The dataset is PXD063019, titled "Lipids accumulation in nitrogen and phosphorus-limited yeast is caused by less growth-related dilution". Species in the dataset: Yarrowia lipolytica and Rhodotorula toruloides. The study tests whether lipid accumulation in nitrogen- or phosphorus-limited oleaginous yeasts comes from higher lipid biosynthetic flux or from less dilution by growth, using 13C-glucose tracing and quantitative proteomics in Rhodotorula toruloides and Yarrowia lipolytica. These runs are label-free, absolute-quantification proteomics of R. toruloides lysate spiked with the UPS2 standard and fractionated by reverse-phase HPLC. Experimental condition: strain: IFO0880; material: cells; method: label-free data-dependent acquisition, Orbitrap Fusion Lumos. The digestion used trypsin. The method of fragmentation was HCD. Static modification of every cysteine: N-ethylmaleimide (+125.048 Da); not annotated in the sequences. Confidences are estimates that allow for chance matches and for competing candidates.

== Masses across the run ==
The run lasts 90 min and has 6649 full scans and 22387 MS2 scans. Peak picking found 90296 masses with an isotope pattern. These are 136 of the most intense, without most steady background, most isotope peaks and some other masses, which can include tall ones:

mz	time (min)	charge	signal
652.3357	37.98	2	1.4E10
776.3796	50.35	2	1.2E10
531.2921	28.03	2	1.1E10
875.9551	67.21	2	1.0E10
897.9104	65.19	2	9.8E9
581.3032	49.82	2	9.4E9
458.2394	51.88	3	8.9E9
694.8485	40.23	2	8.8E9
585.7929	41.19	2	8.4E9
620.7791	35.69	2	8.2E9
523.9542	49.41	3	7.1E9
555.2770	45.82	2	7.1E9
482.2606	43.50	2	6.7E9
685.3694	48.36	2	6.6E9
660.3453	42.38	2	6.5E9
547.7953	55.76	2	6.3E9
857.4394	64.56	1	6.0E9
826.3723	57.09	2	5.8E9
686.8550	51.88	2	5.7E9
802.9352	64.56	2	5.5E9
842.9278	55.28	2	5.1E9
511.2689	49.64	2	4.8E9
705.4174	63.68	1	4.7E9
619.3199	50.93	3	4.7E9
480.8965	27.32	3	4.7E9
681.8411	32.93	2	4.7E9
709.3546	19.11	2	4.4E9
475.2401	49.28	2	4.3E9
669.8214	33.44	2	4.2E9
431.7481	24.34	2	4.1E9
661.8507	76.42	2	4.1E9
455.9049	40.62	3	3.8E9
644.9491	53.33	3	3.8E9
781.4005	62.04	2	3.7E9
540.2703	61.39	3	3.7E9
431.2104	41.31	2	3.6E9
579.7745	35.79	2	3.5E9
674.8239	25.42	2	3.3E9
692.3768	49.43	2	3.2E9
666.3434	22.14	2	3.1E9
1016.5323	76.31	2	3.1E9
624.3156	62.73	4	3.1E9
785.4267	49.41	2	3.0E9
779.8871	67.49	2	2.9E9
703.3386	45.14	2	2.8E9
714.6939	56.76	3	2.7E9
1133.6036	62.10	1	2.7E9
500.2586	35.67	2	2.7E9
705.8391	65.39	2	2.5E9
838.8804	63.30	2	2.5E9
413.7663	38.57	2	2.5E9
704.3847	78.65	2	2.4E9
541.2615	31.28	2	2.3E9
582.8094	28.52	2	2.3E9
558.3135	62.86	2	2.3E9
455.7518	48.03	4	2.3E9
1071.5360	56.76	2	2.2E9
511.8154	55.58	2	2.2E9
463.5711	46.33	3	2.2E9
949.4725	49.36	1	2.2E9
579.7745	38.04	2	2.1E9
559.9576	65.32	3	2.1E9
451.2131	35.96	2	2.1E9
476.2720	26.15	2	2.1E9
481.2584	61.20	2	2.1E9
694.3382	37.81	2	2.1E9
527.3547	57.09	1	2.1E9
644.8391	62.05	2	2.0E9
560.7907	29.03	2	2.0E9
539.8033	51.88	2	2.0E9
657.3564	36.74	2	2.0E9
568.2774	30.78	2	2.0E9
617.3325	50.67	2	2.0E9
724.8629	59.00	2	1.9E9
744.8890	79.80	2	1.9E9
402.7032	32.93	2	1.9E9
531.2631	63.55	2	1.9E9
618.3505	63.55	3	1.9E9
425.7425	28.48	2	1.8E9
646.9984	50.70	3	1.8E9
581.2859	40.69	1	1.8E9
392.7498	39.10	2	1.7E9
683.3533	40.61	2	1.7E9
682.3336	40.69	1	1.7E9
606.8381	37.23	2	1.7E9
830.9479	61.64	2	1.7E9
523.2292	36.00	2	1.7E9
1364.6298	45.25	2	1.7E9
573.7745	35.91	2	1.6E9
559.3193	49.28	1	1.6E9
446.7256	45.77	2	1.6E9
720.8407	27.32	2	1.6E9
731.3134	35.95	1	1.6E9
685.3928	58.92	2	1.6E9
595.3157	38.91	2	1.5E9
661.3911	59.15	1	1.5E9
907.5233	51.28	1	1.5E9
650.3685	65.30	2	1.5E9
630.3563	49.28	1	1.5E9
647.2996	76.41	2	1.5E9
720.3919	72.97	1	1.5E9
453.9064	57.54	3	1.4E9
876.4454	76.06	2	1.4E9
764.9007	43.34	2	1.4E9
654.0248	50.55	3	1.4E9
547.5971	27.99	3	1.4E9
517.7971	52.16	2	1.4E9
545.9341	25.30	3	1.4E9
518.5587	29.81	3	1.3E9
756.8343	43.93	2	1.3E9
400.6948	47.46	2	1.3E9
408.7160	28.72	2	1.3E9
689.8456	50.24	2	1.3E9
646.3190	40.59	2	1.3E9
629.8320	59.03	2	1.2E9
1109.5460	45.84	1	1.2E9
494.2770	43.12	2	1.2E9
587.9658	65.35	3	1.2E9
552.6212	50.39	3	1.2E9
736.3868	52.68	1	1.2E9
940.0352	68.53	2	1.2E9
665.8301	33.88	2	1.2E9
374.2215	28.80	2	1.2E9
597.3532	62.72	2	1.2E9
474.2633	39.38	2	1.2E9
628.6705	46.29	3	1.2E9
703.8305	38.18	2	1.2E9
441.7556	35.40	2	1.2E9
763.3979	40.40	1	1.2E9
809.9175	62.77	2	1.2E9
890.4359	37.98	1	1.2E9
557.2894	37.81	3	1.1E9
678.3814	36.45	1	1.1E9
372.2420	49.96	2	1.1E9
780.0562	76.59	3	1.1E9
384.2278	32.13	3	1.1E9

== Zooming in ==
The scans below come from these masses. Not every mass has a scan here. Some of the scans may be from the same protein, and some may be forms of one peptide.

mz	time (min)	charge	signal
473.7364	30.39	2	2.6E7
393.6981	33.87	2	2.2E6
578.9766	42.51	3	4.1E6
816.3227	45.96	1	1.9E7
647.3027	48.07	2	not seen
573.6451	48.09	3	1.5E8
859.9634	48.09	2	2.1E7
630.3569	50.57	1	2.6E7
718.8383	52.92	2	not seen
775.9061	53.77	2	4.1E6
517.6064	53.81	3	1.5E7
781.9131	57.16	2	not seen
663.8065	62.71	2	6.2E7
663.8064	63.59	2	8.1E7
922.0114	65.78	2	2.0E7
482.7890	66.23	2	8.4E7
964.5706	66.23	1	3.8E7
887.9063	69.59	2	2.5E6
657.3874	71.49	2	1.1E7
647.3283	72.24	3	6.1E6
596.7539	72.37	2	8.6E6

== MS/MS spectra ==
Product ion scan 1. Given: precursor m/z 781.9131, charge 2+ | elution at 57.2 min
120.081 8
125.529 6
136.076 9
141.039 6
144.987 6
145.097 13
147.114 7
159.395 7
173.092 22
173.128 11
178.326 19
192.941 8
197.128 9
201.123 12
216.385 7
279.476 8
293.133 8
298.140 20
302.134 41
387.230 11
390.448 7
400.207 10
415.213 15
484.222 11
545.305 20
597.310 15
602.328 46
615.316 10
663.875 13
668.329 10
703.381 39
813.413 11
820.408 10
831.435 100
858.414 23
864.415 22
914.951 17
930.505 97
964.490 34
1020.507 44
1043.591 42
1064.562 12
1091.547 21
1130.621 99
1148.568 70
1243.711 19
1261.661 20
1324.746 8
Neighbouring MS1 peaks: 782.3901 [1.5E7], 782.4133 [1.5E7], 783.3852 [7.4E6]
Annotated peaks:
y(5) 545.305
y(6) 602.328
y(7) 703.381
y(8) 831.435
y(9) 930.505
y(10) 1043.591
y(11) 1130.621
y(12) 1243.711
y(13)-H2O++ 663.875
b(6)-H2O 615.316
internal IS-CO 173.128
internal IS 201.123
First choice: MSTISLVQTGPSSVR
How sure: almost certain, 99%
Also possible: -
Probably co-isolated: TAEIGAGVELEGMSAK [z=2] - y(1) 147.114, b(2) 173.092, b(3) 302.134, y(8) 864.415, y(10) 1020.507, y(11) 1091.547, y(12) 1148.568

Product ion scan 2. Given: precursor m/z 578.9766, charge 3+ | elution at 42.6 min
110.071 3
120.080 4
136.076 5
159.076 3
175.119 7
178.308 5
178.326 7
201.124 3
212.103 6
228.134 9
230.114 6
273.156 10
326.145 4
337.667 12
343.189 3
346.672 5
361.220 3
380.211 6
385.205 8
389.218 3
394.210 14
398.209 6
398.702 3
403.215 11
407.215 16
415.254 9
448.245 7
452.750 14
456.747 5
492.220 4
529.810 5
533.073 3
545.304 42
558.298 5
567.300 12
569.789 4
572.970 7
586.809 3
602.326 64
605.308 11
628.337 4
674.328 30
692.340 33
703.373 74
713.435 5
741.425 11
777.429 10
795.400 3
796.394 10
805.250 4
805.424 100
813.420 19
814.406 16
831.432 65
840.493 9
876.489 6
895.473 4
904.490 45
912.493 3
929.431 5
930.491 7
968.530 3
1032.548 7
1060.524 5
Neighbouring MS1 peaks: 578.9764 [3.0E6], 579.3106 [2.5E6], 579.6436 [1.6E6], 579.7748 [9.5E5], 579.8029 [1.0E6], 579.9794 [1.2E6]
Against scan 1, this peptide measures about 172.10 Da heavier. The peaks in common include scan 1's y(5), y(6), y(7) and y(8).
Annotated peaks:
y(1) 175.119
y(3) 361.220
y(5) 545.304
y(5)++ 273.156
y(6) 602.326
y(7) 703.373
y(8) 831.432
b(4) 492.220
b(5) 605.308
b(6) 692.340
b(6)++ 346.672
b(7) 805.424
b(7)++ 403.215
b(8) 904.490
b(8)++ 452.750
b(9) 1032.548
b(10)++ 567.300
y(7)-H2O++ 343.189
y(8)-H2O 813.420
y(8)-NH3 814.406
y(8)-H2O++ 407.215
y(9)-H2O 912.493
y(9)-H2O++ 456.747
b(6)-CH4SO 628.337
b(6)-H2O 674.328
b(6)-H2O++ 337.667
b(7)-CH4SO 741.425
b(7)-H2O++ 394.210
b(8)-CH4SO 840.493
b(10)-H2O++ 558.298
b(11)-H2O++ 586.809
a(7) 777.429
prec-H2O+++ 572.970
internal TG 159.076
internal IS 201.124
internal QT-H2O 212.103
internal VQ 228.134
internal QT 230.114
internal TISL 415.254
First choice: RM(ox)STISLVQTGPSSVR
How sure: almost certain, 99%
Also possible: -

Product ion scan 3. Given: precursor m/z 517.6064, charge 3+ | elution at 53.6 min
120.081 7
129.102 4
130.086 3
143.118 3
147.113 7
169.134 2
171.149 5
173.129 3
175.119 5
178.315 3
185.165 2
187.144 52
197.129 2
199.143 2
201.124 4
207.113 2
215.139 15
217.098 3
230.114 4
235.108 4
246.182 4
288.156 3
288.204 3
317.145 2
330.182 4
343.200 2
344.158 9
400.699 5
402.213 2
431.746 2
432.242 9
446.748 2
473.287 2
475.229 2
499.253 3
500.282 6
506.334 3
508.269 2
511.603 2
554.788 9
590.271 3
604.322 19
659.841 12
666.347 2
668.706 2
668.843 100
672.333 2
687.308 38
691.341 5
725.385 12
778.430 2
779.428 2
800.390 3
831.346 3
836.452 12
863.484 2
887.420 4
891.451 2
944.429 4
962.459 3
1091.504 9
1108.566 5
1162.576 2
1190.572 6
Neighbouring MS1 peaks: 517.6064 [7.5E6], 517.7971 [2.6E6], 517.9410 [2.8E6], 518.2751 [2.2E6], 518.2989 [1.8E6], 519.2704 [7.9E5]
Annotated peaks:
y(1) 147.113
y(2) 246.182
y(3)++ 197.129
y(4) 506.334
y(7)++ 446.748
y(9) 1108.566
y(9)++ 554.788
y(10)++ 604.322
y(11)++ 668.843
y(12)++ 725.385
b(2) 215.139
y(1)-H2O 129.102
y(1)-NH3 130.086
y(11)-H2O++ 659.841
a(2) 187.144
prec-H2O+++ 511.603
immonium F 120.081
First choice: TLEVSEDRDLFVK
How sure: almost certain, 99%
Also possible: -

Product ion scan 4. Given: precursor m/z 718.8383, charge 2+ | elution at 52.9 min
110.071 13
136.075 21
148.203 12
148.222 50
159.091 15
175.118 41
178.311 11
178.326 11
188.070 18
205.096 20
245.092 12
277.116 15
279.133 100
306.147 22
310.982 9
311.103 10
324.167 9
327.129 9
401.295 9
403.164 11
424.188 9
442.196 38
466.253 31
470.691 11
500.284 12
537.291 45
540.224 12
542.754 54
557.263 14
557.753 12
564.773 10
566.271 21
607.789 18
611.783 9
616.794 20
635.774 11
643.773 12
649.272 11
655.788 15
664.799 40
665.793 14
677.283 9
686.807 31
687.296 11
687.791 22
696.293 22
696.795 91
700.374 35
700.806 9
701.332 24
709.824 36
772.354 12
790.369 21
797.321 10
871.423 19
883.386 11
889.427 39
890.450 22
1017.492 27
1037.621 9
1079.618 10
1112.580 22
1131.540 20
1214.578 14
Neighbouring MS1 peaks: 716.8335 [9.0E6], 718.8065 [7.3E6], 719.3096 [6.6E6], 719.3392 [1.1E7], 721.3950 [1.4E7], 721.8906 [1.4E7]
Annotated peaks:
y(1) 205.096
y(2) 306.147
b(3) 403.164
b(4) 540.224
b(5) 677.283
b(6) 790.369
b(7) 889.427
b(8) 1017.492
b(9) 1131.540
b(9)++ 566.271
b(10)++ 616.794
b(6)-H2O 772.354
b(7)-H2O 871.423
b(9)-H2O++ 557.263
b(9)-NH3++ 557.753
b(10)-H2O 1214.578
b(10)-H2O++ 607.789
immonium H 110.071
immonium W 159.091
First choice: ESWHHLVQNTW
How sure: almost certain, 99%
Also possible: -

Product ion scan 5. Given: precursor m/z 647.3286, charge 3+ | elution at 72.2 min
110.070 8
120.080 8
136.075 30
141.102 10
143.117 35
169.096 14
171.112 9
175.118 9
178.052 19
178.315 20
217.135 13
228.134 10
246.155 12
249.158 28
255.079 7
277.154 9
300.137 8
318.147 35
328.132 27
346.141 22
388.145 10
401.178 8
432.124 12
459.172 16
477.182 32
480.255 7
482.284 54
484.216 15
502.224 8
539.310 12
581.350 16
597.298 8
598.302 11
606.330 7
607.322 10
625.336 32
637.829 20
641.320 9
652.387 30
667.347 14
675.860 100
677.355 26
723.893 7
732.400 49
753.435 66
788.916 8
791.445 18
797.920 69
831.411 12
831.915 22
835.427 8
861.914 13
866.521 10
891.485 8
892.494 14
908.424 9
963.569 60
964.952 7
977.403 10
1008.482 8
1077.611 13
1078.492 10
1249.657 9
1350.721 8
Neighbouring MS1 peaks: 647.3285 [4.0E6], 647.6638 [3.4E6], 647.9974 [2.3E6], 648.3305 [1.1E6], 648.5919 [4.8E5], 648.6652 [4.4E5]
Annotated peaks:
y(1) 175.118
y(2) 246.155
y(4) 482.284
y(5) 581.350
y(6) 652.387
y(7) 753.435
y(8) 866.521
y(9) 963.569
y(10) 1077.611
y(10)++ 539.310
y(12) 1249.657
y(12)++ 625.336
y(13) 1350.721
y(13)++ 675.860
y(14)++ 732.400
b(2) 328.132
y(13)-NH3++ 667.347
y(14)-NH3++ 723.893
a(2) 300.137
internal AV-CO 143.117
internal AV 171.112
internal TGDN 388.145
immonium H 110.070
First choice: CVM(ox)ITGDNPLTAVHVAR at M+2
How sure: almost certain, 99%
Also possible: -

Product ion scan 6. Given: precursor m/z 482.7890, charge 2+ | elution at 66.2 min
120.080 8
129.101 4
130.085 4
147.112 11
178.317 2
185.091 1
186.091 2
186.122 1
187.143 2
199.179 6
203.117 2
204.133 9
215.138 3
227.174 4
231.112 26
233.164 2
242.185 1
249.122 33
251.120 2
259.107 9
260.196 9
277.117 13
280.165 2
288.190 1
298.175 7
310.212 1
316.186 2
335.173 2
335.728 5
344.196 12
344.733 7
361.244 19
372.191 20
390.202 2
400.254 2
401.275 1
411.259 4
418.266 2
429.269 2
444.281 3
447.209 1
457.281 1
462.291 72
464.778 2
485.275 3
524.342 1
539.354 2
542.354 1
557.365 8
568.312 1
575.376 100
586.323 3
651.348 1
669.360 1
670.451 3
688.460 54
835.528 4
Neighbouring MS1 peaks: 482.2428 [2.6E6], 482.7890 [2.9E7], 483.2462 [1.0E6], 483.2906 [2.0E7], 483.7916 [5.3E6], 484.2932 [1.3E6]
Annotated peaks:
y(1) 147.112
y(2) 260.196
y(3) 361.244
y(4) 462.291
y(5) 575.376
y(5)++ 288.190
y(6) 688.460
y(6)++ 344.733
y(7) 835.528
y(7)++ 418.266
b(2) 277.117
b(3) 390.202
y(1)-H2O 129.101
y(1)-NH3 130.085
y(2)-H2O 242.185
y(4)-H2O 444.281
y(5)-H2O 557.365
y(6)-H2O 670.451
y(6)-H2O++ 335.728
b(2)-H2O 259.107
b(3)-H2O 372.191
b(4)-H2O 485.275
b(5)-H2O 586.323
a(2) 249.122
internal LT-CO 187.143
internal IL-CO 199.179
internal LT 215.138
internal IL 227.174
internal LTT-H2O 298.175
internal LTT 316.186
internal ILTT 429.269
immonium F 120.080
First choice: EFILTTLK
How sure: almost certain, 99%
Also possible: -

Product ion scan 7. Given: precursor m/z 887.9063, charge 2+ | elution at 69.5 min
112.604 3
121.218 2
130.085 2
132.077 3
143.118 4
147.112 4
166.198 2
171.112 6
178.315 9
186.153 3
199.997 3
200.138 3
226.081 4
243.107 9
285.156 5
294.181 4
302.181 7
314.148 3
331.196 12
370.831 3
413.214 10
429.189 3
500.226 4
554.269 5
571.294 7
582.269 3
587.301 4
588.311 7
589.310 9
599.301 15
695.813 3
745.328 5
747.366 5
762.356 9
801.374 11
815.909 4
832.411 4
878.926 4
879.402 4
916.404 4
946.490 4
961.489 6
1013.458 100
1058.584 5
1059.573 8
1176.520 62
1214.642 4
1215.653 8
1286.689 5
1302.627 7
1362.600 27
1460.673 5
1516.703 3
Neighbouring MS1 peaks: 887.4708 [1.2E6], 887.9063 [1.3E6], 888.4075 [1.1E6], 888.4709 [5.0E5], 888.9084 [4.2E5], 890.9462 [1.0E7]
Annotated peaks:
y(1) 147.112
y(2) 294.181
y(7) 801.374
y(8) 916.404
y(9) 1013.458
y(10) 1176.520
y(11) 1362.600
b(2) 171.112
b(3) 285.156
b(4) 413.214
b(6) 762.356
y(1)-NH3 130.085
b(5)-NH3 582.269
b(6)-NH3 745.328
a(2) 143.118
internal NQ 243.107
internal ANQ 314.148
internal NQW 429.189
internal ANQW 500.226
First choice: VANQWYPDSDSFAFK
How sure: almost certain, 99%
Also possible: -

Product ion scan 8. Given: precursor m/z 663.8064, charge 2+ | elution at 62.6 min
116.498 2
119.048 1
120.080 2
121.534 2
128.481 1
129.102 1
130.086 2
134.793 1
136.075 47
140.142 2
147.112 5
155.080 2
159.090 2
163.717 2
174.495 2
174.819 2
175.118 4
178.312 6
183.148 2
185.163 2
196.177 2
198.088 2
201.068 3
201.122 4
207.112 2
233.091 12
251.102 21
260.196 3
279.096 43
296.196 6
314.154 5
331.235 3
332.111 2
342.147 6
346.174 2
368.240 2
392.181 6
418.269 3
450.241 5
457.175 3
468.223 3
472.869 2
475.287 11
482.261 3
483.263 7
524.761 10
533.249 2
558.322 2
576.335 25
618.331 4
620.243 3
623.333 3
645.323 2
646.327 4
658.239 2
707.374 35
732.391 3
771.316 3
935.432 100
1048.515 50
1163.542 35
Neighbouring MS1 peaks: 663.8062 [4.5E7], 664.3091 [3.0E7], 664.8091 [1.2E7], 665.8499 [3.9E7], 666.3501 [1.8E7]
Annotated peaks:
y(1) 147.112
y(2) 260.196
y(3) 331.235
y(4) 418.269
y(5) 475.287
y(6) 576.335
y(7) 707.374
y(8) 935.432
y(8)++ 468.223
y(9) 1048.515
y(9)++ 524.761
y(10) 1163.542
b(2) 279.096
b(3) 392.181
b(4) 620.243
y(1)-H2O 129.102
y(1)-NH3 130.086
y(6)-H2O 558.322
a(2) 251.102
internal IC-CO 314.154
internal IC 342.147
internal DIC 457.175
immonium Y 136.075
First choice: YDICMTGSALK
How sure: almost certain, 99%
Also possible: -

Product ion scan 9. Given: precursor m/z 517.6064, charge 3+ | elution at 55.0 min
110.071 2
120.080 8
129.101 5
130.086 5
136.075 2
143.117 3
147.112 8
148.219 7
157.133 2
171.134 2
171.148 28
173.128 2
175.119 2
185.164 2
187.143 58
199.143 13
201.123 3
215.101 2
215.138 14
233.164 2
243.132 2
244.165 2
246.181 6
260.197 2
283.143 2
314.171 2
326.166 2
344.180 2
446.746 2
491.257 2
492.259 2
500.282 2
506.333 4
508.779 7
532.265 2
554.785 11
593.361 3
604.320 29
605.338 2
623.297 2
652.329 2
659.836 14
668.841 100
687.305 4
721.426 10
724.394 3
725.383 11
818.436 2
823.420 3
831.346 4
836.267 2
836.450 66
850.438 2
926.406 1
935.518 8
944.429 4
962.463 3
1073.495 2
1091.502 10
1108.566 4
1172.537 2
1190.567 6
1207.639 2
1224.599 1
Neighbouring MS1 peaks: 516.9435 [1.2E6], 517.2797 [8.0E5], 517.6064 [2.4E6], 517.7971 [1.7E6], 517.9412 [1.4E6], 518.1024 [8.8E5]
The same precursor as scan 3. Shared peaks include that scan's y(2), y(4), y(7)++, y(9), y(9)++, y(10)++, y(11)++ and y(12)++.
Annotated peaks:
y(1) 147.112
y(2) 246.181
y(4) 506.333
y(7)++ 446.746
y(9) 1108.566
y(9)++ 554.785
y(10) 1207.639
y(10)++ 604.320
y(11)++ 668.841
y(12)++ 725.383
b(2) 215.138
b(3) 344.180
y(1)-H2O 129.101
y(1)-NH3 130.086
y(11)-H2O++ 659.836
b(3)-H2O 326.166
a(2) 187.143
internal LE 243.132
immonium F 120.080
First choice: TLEVSEDRDLFVK
How sure: almost certain, 99%
Also possible: -

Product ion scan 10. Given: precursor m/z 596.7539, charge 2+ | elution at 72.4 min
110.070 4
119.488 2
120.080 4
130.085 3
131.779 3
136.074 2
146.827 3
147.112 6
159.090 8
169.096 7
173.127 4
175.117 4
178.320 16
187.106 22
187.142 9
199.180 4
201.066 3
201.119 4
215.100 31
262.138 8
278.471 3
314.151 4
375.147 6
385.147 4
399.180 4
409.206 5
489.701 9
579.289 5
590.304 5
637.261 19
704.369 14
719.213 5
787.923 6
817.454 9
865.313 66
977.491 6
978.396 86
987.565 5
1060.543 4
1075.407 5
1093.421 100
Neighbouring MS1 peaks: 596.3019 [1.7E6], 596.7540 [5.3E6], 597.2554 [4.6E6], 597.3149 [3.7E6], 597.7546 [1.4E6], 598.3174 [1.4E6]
Annotated peaks:
y(1) 147.112
y(2) 262.138
y(3) 409.206
y(4) 637.261
y(5) 865.313
y(6) 978.396
y(6)++ 489.701
y(7) 1093.421
b(2) 215.100
y(1)-NH3 130.085
y(7)-H2O 1075.407
a(2) 187.106
internal CCFD 719.213
immonium F 120.080
First choice: VDICCFDK
How sure: almost certain, 99%
Also possible: -

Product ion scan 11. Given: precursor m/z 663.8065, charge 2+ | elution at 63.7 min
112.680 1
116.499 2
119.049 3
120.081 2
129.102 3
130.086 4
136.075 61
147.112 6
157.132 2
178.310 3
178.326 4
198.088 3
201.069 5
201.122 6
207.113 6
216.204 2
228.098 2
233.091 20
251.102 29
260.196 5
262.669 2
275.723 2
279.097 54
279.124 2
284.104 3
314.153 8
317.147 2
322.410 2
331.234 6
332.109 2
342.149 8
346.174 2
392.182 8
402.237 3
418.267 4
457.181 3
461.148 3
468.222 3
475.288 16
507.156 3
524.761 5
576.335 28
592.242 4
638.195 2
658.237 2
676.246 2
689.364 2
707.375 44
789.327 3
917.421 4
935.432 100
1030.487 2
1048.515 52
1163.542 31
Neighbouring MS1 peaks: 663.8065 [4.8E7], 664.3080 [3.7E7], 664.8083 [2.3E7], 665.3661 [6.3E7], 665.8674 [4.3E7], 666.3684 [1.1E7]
Same precursor as scan 8. The peaks in common include scan 8's y(5), y(6), y(7), y(8), y(8)++, y(9), y(9)++ and y(10).
Annotated peaks:
y(1) 147.112
y(2) 260.196
y(3) 331.234
y(4) 418.267
y(5) 475.288
y(6) 576.335
y(7) 707.375
y(8) 935.432
y(8)++ 468.222
y(9) 1048.515
y(9)++ 524.761
y(10) 1163.542
b(2) 279.097
b(3) 392.182
y(1)-H2O 129.102
y(1)-NH3 130.086
y(7)-H2O 689.364
y(8)-H2O 917.421
a(2) 251.102
internal IC-CO 314.153
internal TGSA 317.147
internal IC 342.149
internal CMT 461.148
immonium Y 136.075
First choice: YDICMTGSALK
How sure: almost certain, 99%
Also possible: -

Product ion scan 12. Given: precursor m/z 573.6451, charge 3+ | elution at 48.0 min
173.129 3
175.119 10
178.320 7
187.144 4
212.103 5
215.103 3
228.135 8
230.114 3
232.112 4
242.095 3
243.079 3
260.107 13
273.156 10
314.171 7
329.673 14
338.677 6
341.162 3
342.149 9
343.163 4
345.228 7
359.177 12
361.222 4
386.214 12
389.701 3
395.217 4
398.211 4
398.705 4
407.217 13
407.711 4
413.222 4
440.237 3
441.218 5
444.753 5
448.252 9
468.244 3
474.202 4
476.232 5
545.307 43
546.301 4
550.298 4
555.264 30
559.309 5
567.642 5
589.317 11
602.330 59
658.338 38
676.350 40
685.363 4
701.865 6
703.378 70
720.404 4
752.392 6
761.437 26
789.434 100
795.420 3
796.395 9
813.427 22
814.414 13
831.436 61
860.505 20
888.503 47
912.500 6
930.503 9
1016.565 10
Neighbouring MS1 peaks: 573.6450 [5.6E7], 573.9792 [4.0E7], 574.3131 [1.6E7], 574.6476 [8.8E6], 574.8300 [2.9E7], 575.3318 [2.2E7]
Relative to scan 2, this peptide measures about 15.99 Da lighter. Recurring here: scan 2's y(1), y(3), y(5), y(5)++, y(6), y(7) and y(8). Shifted by that mass, divided by the ion's charge: scan 2's b(4) to 476.232, b(5) to 589.317, b(6) to 676.350, b(6)++ to 338.677, b(7) to 789.434.
Annotated peaks:
y(1) 175.119
y(3) 361.222
y(4) 448.252
y(5) 545.307
y(5)++ 273.156
y(6) 602.330
y(7) 703.378
y(8) 831.436
y(9) 930.503
b(4) 476.232
b(5) 589.317
b(6) 676.350
b(6)++ 338.677
b(7) 789.434
b(7)++ 395.217
b(8) 888.503
b(8)++ 444.753
b(9) 1016.565
b(10)++ 559.309
y(7)-H2O 685.363
y(8)-H2O 813.427
y(8)-NH3 814.414
y(8)-H2O++ 407.217
y(8)-NH3++ 407.711
y(9)-H2O 912.500
b(6)-H2O 658.338
b(6)-H2O++ 329.673
b(7)-H2O++ 386.214
b(10)-H2O++ 550.298
a(7) 761.437
a(8) 860.505
prec-H2O+++ 567.642
internal QT-H2O 212.103
internal VQ 228.135
internal QT 230.114
internal TGPS 343.163
First choice: RMSTISLVQTGPSSVR
How sure: almost certain, 99%
Also possible: -

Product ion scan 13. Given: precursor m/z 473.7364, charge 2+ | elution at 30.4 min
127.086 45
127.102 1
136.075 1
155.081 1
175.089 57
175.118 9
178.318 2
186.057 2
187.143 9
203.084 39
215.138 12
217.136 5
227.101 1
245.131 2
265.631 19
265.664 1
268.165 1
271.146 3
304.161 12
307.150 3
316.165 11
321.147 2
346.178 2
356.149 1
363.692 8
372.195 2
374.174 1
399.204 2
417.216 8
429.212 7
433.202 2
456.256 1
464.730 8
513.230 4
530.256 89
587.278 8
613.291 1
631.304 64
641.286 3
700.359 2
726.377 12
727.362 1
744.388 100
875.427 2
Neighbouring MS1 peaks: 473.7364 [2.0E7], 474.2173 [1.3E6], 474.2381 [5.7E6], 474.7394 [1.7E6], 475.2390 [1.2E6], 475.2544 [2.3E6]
Annotated peaks:
y(1) 175.118
y(2) 304.161
y(3) 433.202
y(4) 530.256
y(4)++ 265.631
y(5) 631.304
y(6) 744.388
y(7) 875.427
b(2) 203.084
b(3) 316.165
b(4) 417.216
y(4)-NH3 513.230
y(5)-H2O 613.291
y(5)-H2O++ 307.150
y(6)-H2O 726.377
y(6)-NH3 727.362
y(6)-H2O++ 363.692
y(7)-H2O++ 429.212
b(4)-H2O 399.204
a(2) 175.089
prec-H2O++ 464.730
internal LT-CO 187.143
internal LT 215.138
internal ML-CO 217.136
internal PE 227.101
internal ML 245.131
internal MLT 346.178
First choice: AMLTPEER
How sure: almost certain, 99%
Also possible: -

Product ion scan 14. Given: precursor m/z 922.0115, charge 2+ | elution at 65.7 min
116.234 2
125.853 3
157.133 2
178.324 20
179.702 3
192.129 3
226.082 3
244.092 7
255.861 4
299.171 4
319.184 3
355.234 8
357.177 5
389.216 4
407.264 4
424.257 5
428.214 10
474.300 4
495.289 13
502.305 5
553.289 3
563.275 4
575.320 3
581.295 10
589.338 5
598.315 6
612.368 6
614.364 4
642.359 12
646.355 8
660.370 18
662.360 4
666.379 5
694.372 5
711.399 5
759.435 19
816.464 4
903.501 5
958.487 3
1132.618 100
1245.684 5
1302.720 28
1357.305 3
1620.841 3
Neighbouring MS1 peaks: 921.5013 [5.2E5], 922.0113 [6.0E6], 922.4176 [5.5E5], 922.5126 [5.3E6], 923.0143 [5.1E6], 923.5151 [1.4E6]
Annotated peaks:
y(12) 1132.618
y(13) 1245.684
y(14) 1302.720
b(3) 299.171
b(4) 428.214
b(6) 598.315
b(7) 711.399
b(6)-NH3 581.295
b(7)-NH3 694.372
a(2) 157.133
internal NE-H2O 226.082
internal NE 244.092
internal LNE 357.177
First choice: ALNEIGIPAATSTAVSTVK
How sure: highly likely, 90%
Also possible: -

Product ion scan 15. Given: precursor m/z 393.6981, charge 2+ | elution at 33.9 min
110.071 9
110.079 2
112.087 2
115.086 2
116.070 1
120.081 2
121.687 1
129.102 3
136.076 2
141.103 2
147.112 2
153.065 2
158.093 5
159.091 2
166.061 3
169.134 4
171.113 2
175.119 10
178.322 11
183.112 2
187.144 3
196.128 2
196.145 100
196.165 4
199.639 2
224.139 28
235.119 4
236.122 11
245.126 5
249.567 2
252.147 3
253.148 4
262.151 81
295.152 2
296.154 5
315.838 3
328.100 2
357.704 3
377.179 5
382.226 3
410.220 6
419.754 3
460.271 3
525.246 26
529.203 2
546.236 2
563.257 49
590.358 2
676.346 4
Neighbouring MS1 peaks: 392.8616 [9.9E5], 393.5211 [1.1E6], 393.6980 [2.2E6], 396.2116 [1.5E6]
Annotated peaks: no ion series assigned
First choice: no reliable match

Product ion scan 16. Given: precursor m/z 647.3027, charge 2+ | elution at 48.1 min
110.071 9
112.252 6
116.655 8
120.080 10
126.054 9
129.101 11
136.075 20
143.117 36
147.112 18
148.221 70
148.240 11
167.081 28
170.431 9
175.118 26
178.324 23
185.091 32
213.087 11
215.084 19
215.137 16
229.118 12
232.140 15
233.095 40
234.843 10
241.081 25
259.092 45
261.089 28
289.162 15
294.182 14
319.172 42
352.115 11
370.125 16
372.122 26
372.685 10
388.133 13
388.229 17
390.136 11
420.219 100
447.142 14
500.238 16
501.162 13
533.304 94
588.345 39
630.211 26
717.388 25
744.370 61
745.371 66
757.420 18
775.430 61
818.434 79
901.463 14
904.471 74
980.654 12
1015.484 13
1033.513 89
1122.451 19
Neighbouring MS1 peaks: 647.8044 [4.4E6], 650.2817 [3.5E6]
Annotated peaks:
y(1) 175.118
y(2) 232.140
y(3) 319.172
y(4) 420.219
y(5) 533.304
y(7) 775.430
y(8) 904.471
y(9) 1033.513
b(2) 261.089
b(3) 390.136
y(7)-H2O 757.420
b(3)-H2O 372.122
b(4)-H2O 501.162
b(5)-H2O 630.211
a(2) 233.095
internal LT 215.137
internal EE-H2O 241.081
internal EE 259.092
internal EEE-H2O 370.125
internal EEE 388.133
First choice: EMEEELLTSGR
How sure: almost certain, 99%
Also possible: -

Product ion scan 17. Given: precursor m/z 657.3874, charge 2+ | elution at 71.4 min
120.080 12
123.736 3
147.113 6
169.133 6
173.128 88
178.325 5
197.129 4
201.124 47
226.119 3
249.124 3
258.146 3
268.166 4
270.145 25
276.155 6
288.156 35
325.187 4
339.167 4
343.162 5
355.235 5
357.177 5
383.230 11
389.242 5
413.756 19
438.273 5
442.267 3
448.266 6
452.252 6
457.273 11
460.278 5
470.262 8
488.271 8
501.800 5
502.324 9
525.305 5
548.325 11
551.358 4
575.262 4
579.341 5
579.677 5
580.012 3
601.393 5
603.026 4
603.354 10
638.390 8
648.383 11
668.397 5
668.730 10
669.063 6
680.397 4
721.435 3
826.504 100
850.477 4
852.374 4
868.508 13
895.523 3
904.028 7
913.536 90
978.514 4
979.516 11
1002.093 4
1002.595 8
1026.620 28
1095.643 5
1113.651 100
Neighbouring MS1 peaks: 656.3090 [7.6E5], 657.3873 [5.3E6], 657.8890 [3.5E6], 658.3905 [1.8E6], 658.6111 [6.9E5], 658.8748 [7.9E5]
Annotated peaks:
y(1) 147.113
y(2) 276.155
y(3) 389.242
y(4) 502.324
y(5) 601.393
y(7) 826.504
y(7)++ 413.756
y(8) 913.536
y(8)++ 457.273
y(9) 1026.620
y(10) 1113.651
b(2) 201.124
b(3) 288.156
b(5) 488.271
y(2)-H2O 258.146
y(8)-H2O 895.523
y(8)-H2O++ 448.266
y(10)-H2O 1095.643
y(10)-H2O++ 548.325
b(3)-H2O 270.145
b(4)-H2O 383.230
b(5)-H2O 470.262
a(2) 173.128
a(5) 460.278
prec-H2O++ 648.383
internal PQ 226.119
internal PQV 325.187
internal PQVL 438.273
internal PQVLI 551.358
internal PQVLIE 680.397
First choice: SLSLSPQVLIEK
How sure: almost certain, 99%
Also possible: -

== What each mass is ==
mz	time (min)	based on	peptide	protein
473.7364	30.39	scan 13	AMLTPEER	Chromatin-remodeling ATPase INO80 (A0A0K3CEC2)
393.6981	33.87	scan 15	unlabelled	-
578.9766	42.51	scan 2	RM(ox)STISLVQTGPSSVR	BY PROTMAP: gi|342320632|gb|EGU12571.1| Endoplasmic reticulum Ca-transporting P-type ATPase [Rhodotorula glutinis ATCC 204091] (A0A0K3C6G6)
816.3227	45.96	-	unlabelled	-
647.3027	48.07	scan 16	EMEEELLTSGR	Chromatin-remodeling ATPase INO80 (A0A0K3CEC2)
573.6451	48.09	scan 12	RMSTISLVQTGPSSVR	BY PROTMAP: gi|342320632|gb|EGU12571.1| Endoplasmic reticulum Ca-transporting P-type ATPase [Rhodotorula glutinis ATCC 204091] (A0A0K3C6G6)
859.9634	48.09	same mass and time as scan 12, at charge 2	RMSTISLVQTGPSSVR	BY PROTMAP: gi|342320632|gb|EGU12571.1| Endoplasmic reticulum Ca-transporting P-type ATPase [Rhodotorula glutinis ATCC 204091] (A0A0K3C6G6)
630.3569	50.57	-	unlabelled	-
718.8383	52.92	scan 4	ESWHHLVQNTW	BY PROTMAP: gi|342320632|gb|EGU12571.1| Endoplasmic reticulum Ca-transporting P-type ATPase [Rhodotorula glutinis ATCC 204091] (A0A0K3C6G6)
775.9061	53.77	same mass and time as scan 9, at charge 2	TLEVSEDRDLFVK	Ammonium-dependent carbamoyl phosphate synthetase (A0A061AEN9)
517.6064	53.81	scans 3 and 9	TLEVSEDRDLFVK	Ammonium-dependent carbamoyl phosphate synthetase (A0A061AEN9)
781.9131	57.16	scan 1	MSTISLVQTGPSSVR	BY PROTMAP: gi|342320632|gb|EGU12571.1| Endoplasmic reticulum Ca-transporting P-type ATPase [Rhodotorula glutinis ATCC 204091] (A0A0K3C6G6)
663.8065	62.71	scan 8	YDICMTGSALK	BY PROTMAP: gi|342320632|gb|EGU12571.1| Endoplasmic reticulum Ca-transporting P-type ATPase [Rhodotorula glutinis ATCC 204091] (A0A0K3C6G6)
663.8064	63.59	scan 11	YDICMTGSALK	BY PROTMAP: gi|342320632|gb|EGU12571.1| Endoplasmic reticulum Ca-transporting P-type ATPase [Rhodotorula glutinis ATCC 204091] (A0A0K3C6G6)
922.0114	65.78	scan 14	ALNEIGIPAATSTAVSTVK	Ammonium-dependent carbamoyl phosphate synthetase (A0A061AEN9)
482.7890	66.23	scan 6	EFILTTLK	BY PROTMAP: gi|342320632|gb|EGU12571.1| Endoplasmic reticulum Ca-transporting P-type ATPase [Rhodotorula glutinis ATCC 204091] (A0A0K3C6G6)
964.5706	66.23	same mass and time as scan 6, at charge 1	EFILTTLK	BY PROTMAP: gi|342320632|gb|EGU12571.1| Endoplasmic reticulum Ca-transporting P-type ATPase [Rhodotorula glutinis ATCC 204091] (A0A0K3C6G6)
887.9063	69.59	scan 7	VANQWYPDSDSFAFK	BY PROTMAP: gi|342320632|gb|EGU12571.1| Endoplasmic reticulum Ca-transporting P-type ATPase [Rhodotorula glutinis ATCC 204091] (A0A0K3C6G6)
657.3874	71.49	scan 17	SLSLSPQVLIEK	Ammonium-dependent carbamoyl phosphate synthetase (A0A061AEN9)
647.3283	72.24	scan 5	CVM(ox)ITGDNPLTAVHVAR at M+2	BY PROTMAP: gi|342320632|gb|EGU12571.1| Endoplasmic reticulum Ca-transporting P-type ATPase [Rhodotorula glutinis ATCC 204091] (A0A0K3C6G6)
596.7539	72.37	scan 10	VDICCFDK	BY PROTMAP: gi|342320632|gb|EGU12571.1| Endoplasmic reticulum Ca-transporting P-type ATPase [Rhodotorula glutinis ATCC 204091] (A0A0K3C6G6)

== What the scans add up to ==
- Scans 1, 2, 4, 5, 6, 7, 8, 10, 11 and 12: 8 peptides of BY PROTMAP: gi|342320632|gb|EGU12571.1| Endoplasmic reticulum Ca-transporting P-type ATPase [Rhodotorula glutinis ATCC 204091] (FGENESH: predicted gene_1.103, A0A0K3C6G6). These scans cover residues 555-562, 666-681, 776-792, 843-853, 860-870, 881-888 and 1543-1557 of its 1978 residues.
- Scans 3, 9, 14 and 17: 3 peptides of Ammonium-dependent carbamoyl phosphate synthetase (RHTO0S_01e12508g, A0A061AEN9). These scans cover residues 206-237 and 279-290 of its 1180 residues.
- Scans 13 and 16: 2 peptides of Chromatin-remodeling ATPase INO80 (FGENESH: predicted gene_5.318, A0A0K3CEC2). These scans cover residues 262-269 and 293-303 of its 1591 residues.